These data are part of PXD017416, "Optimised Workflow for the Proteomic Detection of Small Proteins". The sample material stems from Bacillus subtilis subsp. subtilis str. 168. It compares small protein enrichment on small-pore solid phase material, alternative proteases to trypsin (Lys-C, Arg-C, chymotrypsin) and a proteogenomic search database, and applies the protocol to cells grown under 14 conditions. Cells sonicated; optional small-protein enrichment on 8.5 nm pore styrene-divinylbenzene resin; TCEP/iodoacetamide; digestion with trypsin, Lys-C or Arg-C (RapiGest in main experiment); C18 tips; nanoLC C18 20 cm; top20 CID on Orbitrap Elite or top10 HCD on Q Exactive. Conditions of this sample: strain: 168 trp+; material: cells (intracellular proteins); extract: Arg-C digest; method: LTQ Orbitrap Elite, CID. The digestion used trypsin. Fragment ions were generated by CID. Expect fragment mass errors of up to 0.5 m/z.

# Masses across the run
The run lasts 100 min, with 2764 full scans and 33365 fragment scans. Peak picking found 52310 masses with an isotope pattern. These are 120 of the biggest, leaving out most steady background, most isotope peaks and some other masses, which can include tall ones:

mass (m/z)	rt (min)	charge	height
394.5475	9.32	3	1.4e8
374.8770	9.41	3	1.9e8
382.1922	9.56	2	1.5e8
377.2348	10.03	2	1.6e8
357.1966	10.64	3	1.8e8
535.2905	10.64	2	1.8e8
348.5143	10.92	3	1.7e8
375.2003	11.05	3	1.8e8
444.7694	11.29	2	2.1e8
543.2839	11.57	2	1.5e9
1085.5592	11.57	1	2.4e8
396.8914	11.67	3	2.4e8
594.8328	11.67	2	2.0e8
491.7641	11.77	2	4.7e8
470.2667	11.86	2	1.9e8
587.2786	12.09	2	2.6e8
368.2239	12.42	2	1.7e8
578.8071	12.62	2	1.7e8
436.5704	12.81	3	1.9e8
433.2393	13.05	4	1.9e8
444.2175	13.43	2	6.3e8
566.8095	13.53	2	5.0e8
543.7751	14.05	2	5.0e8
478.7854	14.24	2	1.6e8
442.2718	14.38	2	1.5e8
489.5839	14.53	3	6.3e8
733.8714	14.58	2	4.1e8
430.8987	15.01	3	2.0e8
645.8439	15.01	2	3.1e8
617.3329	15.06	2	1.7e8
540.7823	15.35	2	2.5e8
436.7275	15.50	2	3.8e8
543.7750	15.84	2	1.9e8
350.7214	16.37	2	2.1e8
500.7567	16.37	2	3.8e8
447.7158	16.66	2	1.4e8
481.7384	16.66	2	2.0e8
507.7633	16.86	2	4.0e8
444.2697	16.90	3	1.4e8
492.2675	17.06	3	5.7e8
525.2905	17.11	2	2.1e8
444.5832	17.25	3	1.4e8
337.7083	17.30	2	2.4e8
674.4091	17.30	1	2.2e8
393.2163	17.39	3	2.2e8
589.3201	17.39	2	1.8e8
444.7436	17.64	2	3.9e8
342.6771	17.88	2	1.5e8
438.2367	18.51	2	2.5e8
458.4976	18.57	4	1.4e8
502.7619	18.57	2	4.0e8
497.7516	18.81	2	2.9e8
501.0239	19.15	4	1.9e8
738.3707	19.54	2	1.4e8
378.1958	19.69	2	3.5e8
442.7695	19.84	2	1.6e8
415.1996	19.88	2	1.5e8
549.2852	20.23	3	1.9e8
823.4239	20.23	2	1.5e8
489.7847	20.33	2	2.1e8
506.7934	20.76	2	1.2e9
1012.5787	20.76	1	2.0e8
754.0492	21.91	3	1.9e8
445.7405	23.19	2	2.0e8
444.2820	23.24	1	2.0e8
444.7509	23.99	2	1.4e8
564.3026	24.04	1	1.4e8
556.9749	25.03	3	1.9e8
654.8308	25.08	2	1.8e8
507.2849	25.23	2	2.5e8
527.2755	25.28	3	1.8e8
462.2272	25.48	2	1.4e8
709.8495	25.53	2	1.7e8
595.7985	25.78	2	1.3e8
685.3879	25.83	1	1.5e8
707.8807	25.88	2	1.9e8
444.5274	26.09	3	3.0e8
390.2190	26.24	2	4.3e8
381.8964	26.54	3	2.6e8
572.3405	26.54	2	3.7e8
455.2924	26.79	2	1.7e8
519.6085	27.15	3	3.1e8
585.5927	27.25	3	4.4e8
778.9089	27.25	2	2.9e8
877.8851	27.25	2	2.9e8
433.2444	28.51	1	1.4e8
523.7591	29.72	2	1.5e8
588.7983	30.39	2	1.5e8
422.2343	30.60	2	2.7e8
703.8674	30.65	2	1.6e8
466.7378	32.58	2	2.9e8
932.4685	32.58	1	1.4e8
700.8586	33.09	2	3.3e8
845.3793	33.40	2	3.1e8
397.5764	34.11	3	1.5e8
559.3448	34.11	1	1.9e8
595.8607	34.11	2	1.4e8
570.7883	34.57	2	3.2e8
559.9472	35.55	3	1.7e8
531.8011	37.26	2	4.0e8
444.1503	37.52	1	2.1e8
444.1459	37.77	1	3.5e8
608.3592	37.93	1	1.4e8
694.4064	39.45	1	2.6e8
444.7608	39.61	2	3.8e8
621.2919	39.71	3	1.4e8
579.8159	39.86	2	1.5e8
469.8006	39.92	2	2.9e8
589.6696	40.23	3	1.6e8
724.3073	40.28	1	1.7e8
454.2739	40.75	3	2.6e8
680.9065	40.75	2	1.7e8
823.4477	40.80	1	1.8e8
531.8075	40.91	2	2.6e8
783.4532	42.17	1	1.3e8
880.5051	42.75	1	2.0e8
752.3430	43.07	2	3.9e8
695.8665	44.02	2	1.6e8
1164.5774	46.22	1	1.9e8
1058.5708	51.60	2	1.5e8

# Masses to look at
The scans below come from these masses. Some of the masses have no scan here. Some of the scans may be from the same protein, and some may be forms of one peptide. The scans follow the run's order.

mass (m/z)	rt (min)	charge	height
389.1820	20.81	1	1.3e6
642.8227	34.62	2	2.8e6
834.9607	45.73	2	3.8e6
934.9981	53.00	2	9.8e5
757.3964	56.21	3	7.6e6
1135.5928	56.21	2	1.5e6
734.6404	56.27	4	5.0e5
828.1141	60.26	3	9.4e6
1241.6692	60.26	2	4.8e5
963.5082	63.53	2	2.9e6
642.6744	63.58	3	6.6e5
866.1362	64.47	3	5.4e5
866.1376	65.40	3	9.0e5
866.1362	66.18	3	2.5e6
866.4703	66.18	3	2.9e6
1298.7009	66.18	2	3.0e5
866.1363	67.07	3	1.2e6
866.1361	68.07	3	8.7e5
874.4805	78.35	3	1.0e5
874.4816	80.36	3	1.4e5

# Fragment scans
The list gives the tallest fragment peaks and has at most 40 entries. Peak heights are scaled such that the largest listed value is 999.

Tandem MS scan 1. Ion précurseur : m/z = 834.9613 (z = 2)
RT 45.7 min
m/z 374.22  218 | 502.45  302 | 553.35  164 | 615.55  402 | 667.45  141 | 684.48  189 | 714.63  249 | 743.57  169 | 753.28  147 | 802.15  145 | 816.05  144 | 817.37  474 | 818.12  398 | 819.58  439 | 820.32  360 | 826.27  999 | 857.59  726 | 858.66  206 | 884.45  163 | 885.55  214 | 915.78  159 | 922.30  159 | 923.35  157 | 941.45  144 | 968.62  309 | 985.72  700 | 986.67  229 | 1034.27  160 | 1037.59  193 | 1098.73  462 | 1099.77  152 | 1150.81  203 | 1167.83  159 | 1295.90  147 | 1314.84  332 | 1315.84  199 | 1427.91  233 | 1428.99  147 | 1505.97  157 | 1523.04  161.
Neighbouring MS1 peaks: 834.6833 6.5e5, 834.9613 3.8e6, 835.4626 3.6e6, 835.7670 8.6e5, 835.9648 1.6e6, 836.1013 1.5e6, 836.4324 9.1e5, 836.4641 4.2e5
Top candidate: QIISEIQNQLQNLK (prob. 99%)
Assigned peaks:
374.22 y3
502.45 y4
553.35 b5-H2O
615.55 y5
667.45 b6-NH3
684.48 b6
714.63 y12²⁺
743.57 y6
826.27 p-H2O²⁺
857.59 y7
858.66 y7+i
968.62 y8-NH3
985.72 y8
986.67 y8+i
1037.59 b9-NH3
1098.73 y9
1099.77 y9+i
1150.81 b10-NH3
1167.83 b10
1295.90 b11
1314.84 y11
1315.84 y11+i
1427.91 y12
1428.99 y12+i
1505.97 b13-NH3
1523.04 b13

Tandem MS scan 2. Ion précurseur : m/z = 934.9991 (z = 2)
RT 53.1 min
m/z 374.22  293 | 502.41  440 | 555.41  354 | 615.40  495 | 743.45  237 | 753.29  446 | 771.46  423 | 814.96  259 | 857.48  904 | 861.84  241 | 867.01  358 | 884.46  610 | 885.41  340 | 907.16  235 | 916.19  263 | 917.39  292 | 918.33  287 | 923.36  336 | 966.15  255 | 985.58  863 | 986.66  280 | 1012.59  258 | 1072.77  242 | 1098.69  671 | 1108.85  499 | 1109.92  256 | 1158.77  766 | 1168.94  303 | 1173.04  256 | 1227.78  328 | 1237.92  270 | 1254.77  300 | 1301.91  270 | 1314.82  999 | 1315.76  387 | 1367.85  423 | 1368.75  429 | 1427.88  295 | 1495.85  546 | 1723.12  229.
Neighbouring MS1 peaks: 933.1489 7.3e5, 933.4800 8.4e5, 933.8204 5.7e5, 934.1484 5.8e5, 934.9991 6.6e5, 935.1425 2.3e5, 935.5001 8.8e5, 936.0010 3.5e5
Relative to scan 1, the neutral mass is about 200.08 Da heavier. The peaks in common include scan 1's y3, y4, y5, y7, y8, y9, y11 and y12. Shifted by that mass: that scan's b6 to 884.46 (b8 here), b10 to 1367.85 (b12 here), b11 to 1495.85 (b13 here), b13 to 1723.12 (b15 here).
Top candidate: AEQIISEIQNQLQNLK (prob. 99%)
Assigned peaks:
374.22 y3
502.41 y4
555.41 b5
615.40 y5
743.45 y6 or a7
771.46 b7
857.48 y7
884.46 b8
885.41 b8+i
985.58 y8
986.66 y8+i
1012.59 b9
1098.69 y9
1227.78 y10
1254.77 b11
1314.82 y11
1315.76 y11+i
1367.85 b12
1368.75 b12+i
1427.88 y12
1495.85 b13
1723.12 b15

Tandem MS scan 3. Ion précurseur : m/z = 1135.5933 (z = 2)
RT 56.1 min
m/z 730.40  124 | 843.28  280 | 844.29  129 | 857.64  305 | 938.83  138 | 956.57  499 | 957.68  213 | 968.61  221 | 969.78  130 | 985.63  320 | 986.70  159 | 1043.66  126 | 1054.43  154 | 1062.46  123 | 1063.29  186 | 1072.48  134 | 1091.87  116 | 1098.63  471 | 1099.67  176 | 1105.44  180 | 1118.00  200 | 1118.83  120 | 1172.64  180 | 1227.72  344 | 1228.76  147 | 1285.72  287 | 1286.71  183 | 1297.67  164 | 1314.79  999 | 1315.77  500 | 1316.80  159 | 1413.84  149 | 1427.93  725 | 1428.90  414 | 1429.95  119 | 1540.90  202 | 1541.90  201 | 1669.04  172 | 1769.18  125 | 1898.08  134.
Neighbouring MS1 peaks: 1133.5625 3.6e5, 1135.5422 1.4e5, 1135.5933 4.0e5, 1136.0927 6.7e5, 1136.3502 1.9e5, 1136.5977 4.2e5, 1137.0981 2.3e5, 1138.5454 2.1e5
Against scan 2, the neutral mass is about 401.19 Da heavier. The peaks in common include scan 2's y7, y8, y9, y10, y11 and y12. Moved by the same mass: that scan's b5 to 956.57 (b9 here), b7 to 1172.64 (b11 here), b8 to 1285.72 (b12 here), b9 to 1413.84 (b13 here).
Top candidate: SKEGAEQIISEIQNQLQNLK (prob. 99%)
Assigned peaks:
730.40 b7
857.64 y7
956.57 b9
957.68 b9+i
968.61 y8-NH3
969.78 y8-NH3+i
985.63 y8
986.70 y8+i
1043.66 b10
1098.63 y9
1099.67 y9+i
1172.64 b11
1227.72 y10
1228.76 y10+i
1285.72 b12
1286.71 b12+i
1297.67 y11-NH3
1314.79 y11
1315.77 y11+i
1413.84 b13
1427.93 y12
1428.90 y12+i
1540.90 y13
1541.90 y13+i
1669.04 y14

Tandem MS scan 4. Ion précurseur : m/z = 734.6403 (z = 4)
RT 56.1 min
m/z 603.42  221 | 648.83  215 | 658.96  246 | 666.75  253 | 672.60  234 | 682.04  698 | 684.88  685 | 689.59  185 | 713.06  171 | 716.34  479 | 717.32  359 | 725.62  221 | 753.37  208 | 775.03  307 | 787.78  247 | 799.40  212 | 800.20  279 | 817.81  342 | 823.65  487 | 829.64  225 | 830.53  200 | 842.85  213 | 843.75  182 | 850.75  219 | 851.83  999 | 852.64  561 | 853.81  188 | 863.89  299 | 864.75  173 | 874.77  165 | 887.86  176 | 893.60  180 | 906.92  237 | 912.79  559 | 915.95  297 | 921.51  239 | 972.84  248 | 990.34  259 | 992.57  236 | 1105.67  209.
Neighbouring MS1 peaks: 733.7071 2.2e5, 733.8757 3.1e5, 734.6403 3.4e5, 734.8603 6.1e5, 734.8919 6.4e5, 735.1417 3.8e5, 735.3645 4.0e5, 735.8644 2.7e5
Top candidate: SLGQHDAAIVLKETELSGEKLIEALDR (prob. 99%)
Assigned peaks:
603.42 y5
672.60 y12²⁺
682.04 b13²⁺ or y18³⁺
716.34 y6
787.78 y14²⁺
829.64 y7
851.83 y15²⁺
893.60 b9
912.79 y25³⁺
972.84 y17²⁺
990.34 b19²⁺
992.57 b10
1105.67 b11

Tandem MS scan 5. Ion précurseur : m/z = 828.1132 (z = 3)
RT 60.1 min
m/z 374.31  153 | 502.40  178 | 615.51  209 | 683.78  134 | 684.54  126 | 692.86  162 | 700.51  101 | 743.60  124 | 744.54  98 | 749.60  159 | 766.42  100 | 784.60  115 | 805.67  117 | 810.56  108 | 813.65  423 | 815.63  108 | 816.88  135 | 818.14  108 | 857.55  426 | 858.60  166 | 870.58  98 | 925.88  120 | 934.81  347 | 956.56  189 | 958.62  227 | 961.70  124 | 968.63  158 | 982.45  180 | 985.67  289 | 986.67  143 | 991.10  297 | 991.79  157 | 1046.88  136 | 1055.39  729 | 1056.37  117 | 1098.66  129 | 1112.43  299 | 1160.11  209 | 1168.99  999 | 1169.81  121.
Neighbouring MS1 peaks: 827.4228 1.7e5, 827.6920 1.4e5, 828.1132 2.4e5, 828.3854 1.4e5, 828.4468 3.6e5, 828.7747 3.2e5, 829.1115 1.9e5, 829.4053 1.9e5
Against scan 3, the neutral mass is about 212.15 Da heavier. Recurring here: that scan's y7, y8 and y9.
Top candidate: VLSKEGAEQIISEIQNQLQNLK (prob. 90%)
Assigned peaks:
374.31 y3
502.40 y4
615.51 y5
692.86 b13²⁺
743.60 y6
749.60 b14²⁺
813.65 b15²⁺
857.55 y7
858.60 y7+i
870.58 b16²⁺
934.81 b17²⁺
968.63 y8-NH3
985.67 y8
986.67 y8+i
991.10 b18²⁺
1055.39 b19²⁺
1098.66 y9
1112.43 b20²⁺
1168.99 b21²⁺

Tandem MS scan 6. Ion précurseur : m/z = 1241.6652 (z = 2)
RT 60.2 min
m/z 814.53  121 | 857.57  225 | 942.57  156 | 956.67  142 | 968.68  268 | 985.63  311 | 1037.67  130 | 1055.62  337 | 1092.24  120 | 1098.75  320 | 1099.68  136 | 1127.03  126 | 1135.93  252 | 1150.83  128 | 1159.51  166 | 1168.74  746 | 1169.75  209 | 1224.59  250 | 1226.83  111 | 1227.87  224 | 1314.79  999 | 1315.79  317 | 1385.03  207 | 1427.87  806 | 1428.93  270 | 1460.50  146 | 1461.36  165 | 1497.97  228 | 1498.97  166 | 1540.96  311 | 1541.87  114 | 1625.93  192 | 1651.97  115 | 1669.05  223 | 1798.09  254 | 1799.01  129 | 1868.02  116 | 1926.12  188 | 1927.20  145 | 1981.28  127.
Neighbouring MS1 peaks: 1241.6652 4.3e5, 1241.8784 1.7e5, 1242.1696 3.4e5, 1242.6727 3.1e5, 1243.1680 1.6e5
Same neutral mass as scan 5, at another charge and at about the same time. Recurring here: that scan's y7, y8 and y9.
Top candidate: VLSKEGAEQIISEIQNQLQNLK (prob. 99%)
Assigned peaks:
814.53 b8
857.57 y7
942.57 b9
968.68 y8-NH3
985.63 y8
1037.67 b10-H2O
1055.62 b10
1092.24 y19²⁺
1098.75 y9
1099.68 y9+i
1135.93 y20²⁺
1150.83 b11-H2O
1168.74 b11
1169.75 b11+i
1227.87 y10
1314.79 y11
1315.79 y11+i
1427.87 y12
1428.93 y12+i
1497.97 b14
1498.97 b14+i
1540.96 y13
1541.87 y13+i
1625.93 b15
1651.97 y14-NH3
1669.05 y14
1798.09 y15
1799.01 y15+i
1868.02 b17
1926.12 y17
1927.20 y17+i
1981.28 b18

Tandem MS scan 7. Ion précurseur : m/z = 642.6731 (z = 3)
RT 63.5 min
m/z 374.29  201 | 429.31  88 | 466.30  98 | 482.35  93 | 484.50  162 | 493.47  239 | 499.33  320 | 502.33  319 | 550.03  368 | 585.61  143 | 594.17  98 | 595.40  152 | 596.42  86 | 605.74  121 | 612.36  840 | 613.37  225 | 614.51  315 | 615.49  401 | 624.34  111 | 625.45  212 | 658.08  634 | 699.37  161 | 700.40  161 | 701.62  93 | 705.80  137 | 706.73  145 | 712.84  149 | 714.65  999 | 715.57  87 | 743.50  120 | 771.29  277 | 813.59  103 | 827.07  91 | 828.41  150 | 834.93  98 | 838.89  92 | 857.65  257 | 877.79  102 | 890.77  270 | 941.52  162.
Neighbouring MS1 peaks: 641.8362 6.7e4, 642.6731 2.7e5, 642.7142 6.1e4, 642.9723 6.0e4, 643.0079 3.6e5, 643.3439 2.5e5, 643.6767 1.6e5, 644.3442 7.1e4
Against scan 2, the neutral mass is about 57.01 Da heavier. Recurring here: scan 2's y3, y4, y5 and y7. Shifted by that mass: scan 2's b5 to 612.36 (b6 here), b7 to 828.41 (b8 here), b8 to 941.52 (b9 here).
Top candidate: GAEQIISEIQNQLQNLK (prob. 99%)
Assigned peaks:
374.29 y3
429.31 y7²⁺
493.47 y8²⁺
499.33 b5
502.33 y4
550.03 y9²⁺
612.36 b6
613.37 b6+i
614.51 y10²⁺
615.49 y5
658.08 y11²⁺
699.37 b7
712.84 b13²⁺
714.65 y12²⁺
743.50 y6
771.29 y13²⁺
828.41 b8
834.93 y14²⁺
857.65 y7
890.77 b16²⁺ or y15-H2O²⁺
941.52 b9

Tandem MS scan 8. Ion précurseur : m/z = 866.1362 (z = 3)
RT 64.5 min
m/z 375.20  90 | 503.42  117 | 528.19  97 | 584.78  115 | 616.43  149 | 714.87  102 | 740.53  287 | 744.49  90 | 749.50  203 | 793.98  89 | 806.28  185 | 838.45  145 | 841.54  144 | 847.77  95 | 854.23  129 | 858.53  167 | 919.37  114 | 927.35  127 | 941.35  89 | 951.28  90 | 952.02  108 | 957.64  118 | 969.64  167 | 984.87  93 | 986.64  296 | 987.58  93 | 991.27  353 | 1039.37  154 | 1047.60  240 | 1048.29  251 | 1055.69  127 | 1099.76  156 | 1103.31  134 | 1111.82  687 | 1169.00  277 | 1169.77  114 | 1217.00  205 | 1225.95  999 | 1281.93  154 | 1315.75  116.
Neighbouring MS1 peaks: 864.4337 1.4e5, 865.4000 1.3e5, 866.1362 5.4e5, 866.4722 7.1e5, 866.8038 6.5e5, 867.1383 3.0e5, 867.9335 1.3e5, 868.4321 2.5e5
Compared with scan 5, this peptide measures about 114.07 Da heavier. Moved by the same mass, divided by the ion's charge: scan 5's b13²⁺ to 749.50 (b14²⁺ here), b14²⁺ to 806.28 (b15²⁺ here), b16²⁺ to 927.35 (b17²⁺ here), b21²⁺ to 1225.95 (b22²⁺ here), y4 to 616.43 (y5 here).
Top candidate: LVLSKEGAEQIISEIQNQLQN(deam)LK (prob. 70%); else LVLSKEGAEQIISEIQNQLQ(deam)NLK (prob. 25%)
The site of the modification is ambiguous.
Assigned peaks, taking the likeliest candidate:
375.20 y3
503.42 y4
616.43 y5
714.87 y12²⁺
740.53 b14-H2O²⁺
744.49 y6
749.50 b14²⁺
806.28 b15²⁺
841.54 y7-NH3
858.53 y7
927.35 b17²⁺
969.64 y8-NH3
986.64 y8
987.58 y8+i
991.27 b18²⁺
1047.60 b19²⁺
1055.69 b10
1099.76 y9
1111.82 b20²⁺
1217.00 b22-H2O²⁺
1225.95 b22²⁺
1281.93 b12
1315.75 y11

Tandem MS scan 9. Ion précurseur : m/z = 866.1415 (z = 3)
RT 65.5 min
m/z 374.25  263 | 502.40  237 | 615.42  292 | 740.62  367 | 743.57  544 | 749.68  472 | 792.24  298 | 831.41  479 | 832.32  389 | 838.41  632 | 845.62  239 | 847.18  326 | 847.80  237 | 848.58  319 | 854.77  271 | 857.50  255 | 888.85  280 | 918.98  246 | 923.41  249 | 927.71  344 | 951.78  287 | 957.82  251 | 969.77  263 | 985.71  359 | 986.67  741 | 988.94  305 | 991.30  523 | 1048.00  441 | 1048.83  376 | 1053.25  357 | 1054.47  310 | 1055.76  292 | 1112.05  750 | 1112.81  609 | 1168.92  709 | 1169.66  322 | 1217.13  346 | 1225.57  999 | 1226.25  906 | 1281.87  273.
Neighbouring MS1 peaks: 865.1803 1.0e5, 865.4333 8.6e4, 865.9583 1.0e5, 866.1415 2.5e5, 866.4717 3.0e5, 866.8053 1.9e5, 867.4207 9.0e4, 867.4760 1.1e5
Against scan 5, the neutral mass is about 114.08 Da heavier. Recurring here: that scan's y3, y4, y5, y6 and y7. Shifted by that mass, divided by the ion's charge: scan 5's b13²⁺ to 749.68 (b14²⁺ here), b18²⁺ to 1048.00 (b19²⁺ here), b19²⁺ to 1112.05 (b20²⁺ here), b21²⁺ to 1225.57 (b22²⁺ here).
Top candidate: LVLSKEGAEQIISEIQ(deam)NQLQNLK (prob. 60%); else LVLSKEGAEQ(deam)IISEIQNQLQNLK (prob. 20%); else LVLSKEGAEQIISEIQNQLQNLK as its M+1 isotope (prob. 5%); else LVLSKEGAEQIISEIQN(deam)QLQNLK (prob. 5%)
Assigned peaks, taking the likeliest candidate:
374.25 y3
502.40 y4
615.42 y5
743.57 y6
749.68 b14²⁺
857.50 y7
918.98 b17-H2O²⁺ or b17-NH3²⁺
927.71 b9 or b17²⁺
969.77 y8-NH3
986.67 y8
1048.00 b19²⁺
1055.76 b10
1112.05 b20²⁺
1168.92 b11
1225.57 b22²⁺
1281.87 b12

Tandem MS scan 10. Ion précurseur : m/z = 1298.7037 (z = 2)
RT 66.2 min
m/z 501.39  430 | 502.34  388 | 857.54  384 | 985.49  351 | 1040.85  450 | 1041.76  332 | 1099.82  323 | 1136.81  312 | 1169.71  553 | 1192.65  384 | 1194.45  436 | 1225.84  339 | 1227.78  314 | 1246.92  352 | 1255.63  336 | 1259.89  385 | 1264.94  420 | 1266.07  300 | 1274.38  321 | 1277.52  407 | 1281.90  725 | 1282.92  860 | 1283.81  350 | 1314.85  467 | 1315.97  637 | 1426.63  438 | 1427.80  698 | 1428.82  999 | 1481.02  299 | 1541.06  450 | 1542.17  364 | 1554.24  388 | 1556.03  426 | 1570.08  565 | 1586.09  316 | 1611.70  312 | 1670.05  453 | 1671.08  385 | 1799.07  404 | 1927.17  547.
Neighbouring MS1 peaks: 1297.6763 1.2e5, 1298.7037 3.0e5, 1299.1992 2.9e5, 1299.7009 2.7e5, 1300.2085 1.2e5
Against scan 5, the neutral mass is about 114.08 Da heavier. The peaks in common include that scan's y7 and y8. Moved by the same mass, divided by the ion's charge: scan 5's b21²⁺ to 1225.84 (b22²⁺ here).
Top candidate: LVLSKEGAEQ(deam)IISEIQNQLQNLK (prob. 95%)
Assigned peaks:
857.54 y7
985.49 y8
1169.71 b11
1192.65 y21²⁺
1225.84 b22²⁺
1227.78 y10
1282.92 b12
1283.81 b12+i
1314.85 y11
1427.80 y12
1481.02 b14-H2O
1541.06 y13
1542.17 y13+i
1670.05 y14
1671.08 y14+i
1799.07 y15
1927.17 y17

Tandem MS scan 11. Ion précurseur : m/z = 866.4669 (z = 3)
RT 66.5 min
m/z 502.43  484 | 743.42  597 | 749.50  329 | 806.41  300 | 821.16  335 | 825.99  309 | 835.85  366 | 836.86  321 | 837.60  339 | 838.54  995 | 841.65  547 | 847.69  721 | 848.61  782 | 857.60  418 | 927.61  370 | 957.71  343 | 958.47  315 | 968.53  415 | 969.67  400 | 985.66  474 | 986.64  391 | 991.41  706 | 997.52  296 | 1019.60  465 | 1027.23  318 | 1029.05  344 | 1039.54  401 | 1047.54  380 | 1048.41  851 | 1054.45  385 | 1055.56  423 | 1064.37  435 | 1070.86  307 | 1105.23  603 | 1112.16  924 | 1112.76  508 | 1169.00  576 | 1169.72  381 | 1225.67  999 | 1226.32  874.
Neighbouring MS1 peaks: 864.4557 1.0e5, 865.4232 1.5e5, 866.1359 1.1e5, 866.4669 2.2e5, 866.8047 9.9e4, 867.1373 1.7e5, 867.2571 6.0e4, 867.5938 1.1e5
Top candidate: LVLSKEGAEQ(deam)IISEIQNQLQNLK as its M+1 isotope (prob. 45%); else LVLSKEGAEQIISEIQ(deam)NQLQNLK as its M+1 isotope (prob. 35%); else LVLSKEGAEQ(deam)IISEIQ(deam)NQLQNLK (prob. 5%)
A deamidated peptide is hard to tell from a heavier isotope of the unmodified one.
Assigned peaks, taking the likeliest candidate:
502.43 y4
743.42 y6
806.41 b15²⁺
835.85 y14²⁺
857.60 y7
927.61 b9 or b17²⁺
985.66 y8
1048.41 b19²⁺
1112.16 b20²⁺
1169.72 b11
1225.67 b22²⁺

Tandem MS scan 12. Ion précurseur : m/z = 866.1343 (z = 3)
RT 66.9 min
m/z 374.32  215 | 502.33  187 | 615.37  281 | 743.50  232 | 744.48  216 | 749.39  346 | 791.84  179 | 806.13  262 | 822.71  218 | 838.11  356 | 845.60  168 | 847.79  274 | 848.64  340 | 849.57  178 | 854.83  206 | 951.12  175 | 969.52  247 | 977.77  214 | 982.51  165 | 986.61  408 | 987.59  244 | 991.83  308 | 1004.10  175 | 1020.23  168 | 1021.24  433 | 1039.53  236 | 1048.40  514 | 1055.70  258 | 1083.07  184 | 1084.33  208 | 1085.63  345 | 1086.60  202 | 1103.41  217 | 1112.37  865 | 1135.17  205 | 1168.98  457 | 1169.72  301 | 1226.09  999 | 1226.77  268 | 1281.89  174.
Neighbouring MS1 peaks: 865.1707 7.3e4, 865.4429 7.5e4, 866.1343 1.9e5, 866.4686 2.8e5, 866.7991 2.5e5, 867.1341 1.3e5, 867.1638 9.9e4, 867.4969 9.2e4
Top candidate: LVLSKEGAEQIISEIQN(deam)QLQNLK (prob. 40%); else LVLSKEGAEQIISEIQNQ(deam)LQNLK (prob. 30%); else LVLSKEGAEQIISEIQ(deam)NQLQNLK (prob. 20%)
The site of the modification is ambiguous.
Assigned peaks, taking the likeliest candidate:
374.32 y3
502.33 y4
615.37 y5
743.50 y6
749.39 b14²⁺
806.13 b15²⁺
969.52 y8-NH3
982.51 b18-H2O²⁺
986.61 y8
987.59 y8+i
991.83 b18²⁺
1048.40 b19²⁺
1055.70 b10
1112.37 b20²⁺
1168.98 b21²⁺
1226.09 b22²⁺
1281.89 b12

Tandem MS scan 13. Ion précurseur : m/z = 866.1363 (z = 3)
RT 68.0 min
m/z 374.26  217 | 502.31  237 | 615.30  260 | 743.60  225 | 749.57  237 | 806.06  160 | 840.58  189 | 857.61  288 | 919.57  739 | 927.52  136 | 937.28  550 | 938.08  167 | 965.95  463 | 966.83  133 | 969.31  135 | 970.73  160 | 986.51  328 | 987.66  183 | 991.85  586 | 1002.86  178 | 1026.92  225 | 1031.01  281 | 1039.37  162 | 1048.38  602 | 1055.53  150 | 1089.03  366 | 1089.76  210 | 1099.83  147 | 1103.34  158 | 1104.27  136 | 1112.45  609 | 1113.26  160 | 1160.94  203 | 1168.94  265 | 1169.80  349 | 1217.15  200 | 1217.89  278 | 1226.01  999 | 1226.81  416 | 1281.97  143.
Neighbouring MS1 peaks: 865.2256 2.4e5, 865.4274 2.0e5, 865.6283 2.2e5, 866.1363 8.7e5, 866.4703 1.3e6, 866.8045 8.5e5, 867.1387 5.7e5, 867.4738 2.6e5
Compared with scan 5, the neutral mass is about 114.07 Da heavier. Shared peaks include scan 5's y3, y4, y5, y6 and y7. Shifted by that mass, divided by the ion's charge: that scan's b13²⁺ to 749.57 (b14²⁺ here), b17²⁺ to 991.85 (b18²⁺ here), b18²⁺ to 1048.38 (b19²⁺ here), b19²⁺ to 1112.45 (b20²⁺ here), b21²⁺ to 1226.01 (b22²⁺ here).
Top candidate: LVLSKEGAEQIISEIQ(deam)NQLQNLK (prob. 80%); else LVLSKEGAEQIISEIQN(deam)QLQNLK (prob. 10%); else LVLSKEGAEQIISEIQNQ(deam)LQNLK (prob. 5%)
The site of the modification is ambiguous.
Assigned peaks, taking the likeliest candidate:
374.26 y3
502.31 y4
615.30 y5
743.60 y6
749.57 b14²⁺
806.06 b15²⁺
857.61 y7
927.52 b9 or b17²⁺
986.51 y8
987.66 y8+i
991.85 b18²⁺
1039.37 b19-H2O²⁺
1048.38 b19²⁺
1055.53 b10
1099.83 y9
1103.34 b20-H2O²⁺
1112.45 b20²⁺
1168.94 b21²⁺ or b11
1226.01 b22²⁺

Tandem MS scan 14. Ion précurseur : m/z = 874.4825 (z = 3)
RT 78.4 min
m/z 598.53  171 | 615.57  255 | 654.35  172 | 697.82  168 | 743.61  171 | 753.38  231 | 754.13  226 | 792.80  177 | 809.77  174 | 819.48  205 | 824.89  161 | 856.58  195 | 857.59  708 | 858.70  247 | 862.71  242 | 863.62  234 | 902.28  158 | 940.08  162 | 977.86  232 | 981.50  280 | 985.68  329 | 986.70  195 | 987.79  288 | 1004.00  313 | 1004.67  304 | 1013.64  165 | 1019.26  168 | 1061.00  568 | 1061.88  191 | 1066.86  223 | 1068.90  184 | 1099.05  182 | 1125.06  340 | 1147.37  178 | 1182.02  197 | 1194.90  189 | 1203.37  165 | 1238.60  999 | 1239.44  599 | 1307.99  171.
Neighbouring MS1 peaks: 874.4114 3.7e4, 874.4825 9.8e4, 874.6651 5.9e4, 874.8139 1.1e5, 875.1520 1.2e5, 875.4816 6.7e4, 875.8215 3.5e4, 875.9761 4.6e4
Relative to scan 10, this peptide measures about 25.03 Da heavier. Shared peaks include that scan's y7 and y8. Moved by the same mass, divided by the ion's charge: scan 10's b11 to 1194.90, b12 to 1307.99, b22²⁺ to 1238.60.
Top candidate: (+26)-LVLSKEGAEQIISEIQNQLQNLK (prob. 75%)
Assigned peaks:
615.57 y5
654.35 b12²⁺
743.61 y6
753.38 b7 or b14-H2O²⁺
857.59 y7
858.70 y7+i
940.08 b17²⁺
985.68 y8
986.70 y8+i
1004.00 b18²⁺
1061.00 b19²⁺
1125.06 b20²⁺
1182.02 b21²⁺
1194.90 b11
1238.60 b22²⁺
1307.99 b12

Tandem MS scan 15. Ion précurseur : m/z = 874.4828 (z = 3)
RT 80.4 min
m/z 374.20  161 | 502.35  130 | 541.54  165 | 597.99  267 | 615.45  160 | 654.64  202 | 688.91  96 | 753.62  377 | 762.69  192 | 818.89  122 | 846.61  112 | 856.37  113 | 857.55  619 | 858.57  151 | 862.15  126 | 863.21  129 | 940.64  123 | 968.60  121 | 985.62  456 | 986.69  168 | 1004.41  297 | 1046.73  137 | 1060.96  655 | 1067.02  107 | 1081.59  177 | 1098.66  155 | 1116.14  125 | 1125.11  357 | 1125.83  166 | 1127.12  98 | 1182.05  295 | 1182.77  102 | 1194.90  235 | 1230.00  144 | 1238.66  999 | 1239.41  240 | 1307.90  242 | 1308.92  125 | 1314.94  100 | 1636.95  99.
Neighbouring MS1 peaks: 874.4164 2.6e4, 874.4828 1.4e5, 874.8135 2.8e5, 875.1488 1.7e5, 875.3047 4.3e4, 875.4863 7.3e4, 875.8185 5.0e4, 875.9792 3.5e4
Compared with scan 10, this peptide measures about 25.03 Da heavier. Recurring here: that scan's y7 and y8. Shifted by that mass, divided by the ion's charge: that scan's b12 to 1307.90, b22²⁺ to 1238.66.
Top candidate: (+26)-LVLSKEGAEQIISEIQNQLQNLK (prob. 55%)
Assigned peaks:
374.20 y3
502.35 y4
541.54 b10²⁺
597.99 b11²⁺
615.45 y5
654.64 b12²⁺
688.91 b13-H2O²⁺
753.62 b7 or b14-H2O²⁺
762.69 b14²⁺
818.89 b15²⁺
857.55 y7
858.57 y7+i
968.60 y8-NH3
985.62 y8
986.69 y8+i
1004.41 b18²⁺
1060.96 b19²⁺
1081.59 b10
1098.66 y9
1125.11 b20²⁺
1182.05 b21²⁺
1238.66 b22²⁺
1307.90 b12
1308.92 b12+i
1636.95 b15

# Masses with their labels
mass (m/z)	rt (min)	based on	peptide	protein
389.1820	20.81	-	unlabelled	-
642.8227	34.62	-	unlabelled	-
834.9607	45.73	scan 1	QIISEIQNQLQNLK	abrB
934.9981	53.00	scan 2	AEQIISEIQNQLQNLK	abrB
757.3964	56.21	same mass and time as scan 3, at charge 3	SKEGAEQIISEIQNQLQNLK	abrB
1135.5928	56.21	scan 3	SKEGAEQIISEIQNQLQNLK	abrB
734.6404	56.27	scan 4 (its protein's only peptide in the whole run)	SLGQHDAAIVLKETELSGEKLIEALDR	murG (rests on one peptide)
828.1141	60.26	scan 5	VLSKEGAEQIISEIQNQLQNLK	abrB
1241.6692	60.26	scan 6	VLSKEGAEQIISEIQNQLQNLK	abrB
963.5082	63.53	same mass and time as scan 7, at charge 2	GAEQIISEIQNQLQNLK	abrB
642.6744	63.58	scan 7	GAEQIISEIQNQLQNLK	abrB
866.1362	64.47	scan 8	LVLSKEGAEQIISEIQNQLQN(deam)LK (site uncertain)	abrB
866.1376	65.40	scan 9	LVLSKEGAEQIISEIQ(deam)NQLQNLK (modification uncertain)	abrB
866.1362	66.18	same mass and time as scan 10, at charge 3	LVLSKEGAEQ(deam)IISEIQNQLQNLK	abrB
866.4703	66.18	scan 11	LVLSKEGAEQ(deam)IISEIQNQLQNLK as its M+1 isotope (uncertain)	abrB
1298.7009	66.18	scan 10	LVLSKEGAEQ(deam)IISEIQNQLQNLK	abrB
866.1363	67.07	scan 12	LVLSKEGAEQIISEIQN(deam)QLQNLK (site uncertain)	abrB
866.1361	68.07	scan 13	LVLSKEGAEQIISEIQ(deam)NQLQNLK (site uncertain)	abrB
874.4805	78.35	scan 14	(+26)-LVLSKEGAEQIISEIQNQLQNLK (uncertain)	abrB, if the peptide is right
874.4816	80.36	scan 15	(+26)-LVLSKEGAEQIISEIQNQLQNLK (uncertain)	abrB, if the peptide is right

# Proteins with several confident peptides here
- Scans 1, 2, 3, 5, 6, 7, 8, 9, 10, 11, 12 and 13: 6 peptides of Transition state regulatory protein AbrB (abrB, P08874). These scans cover residues 74-96 of its 96 residues. Scans 14 and 15 may belong here too.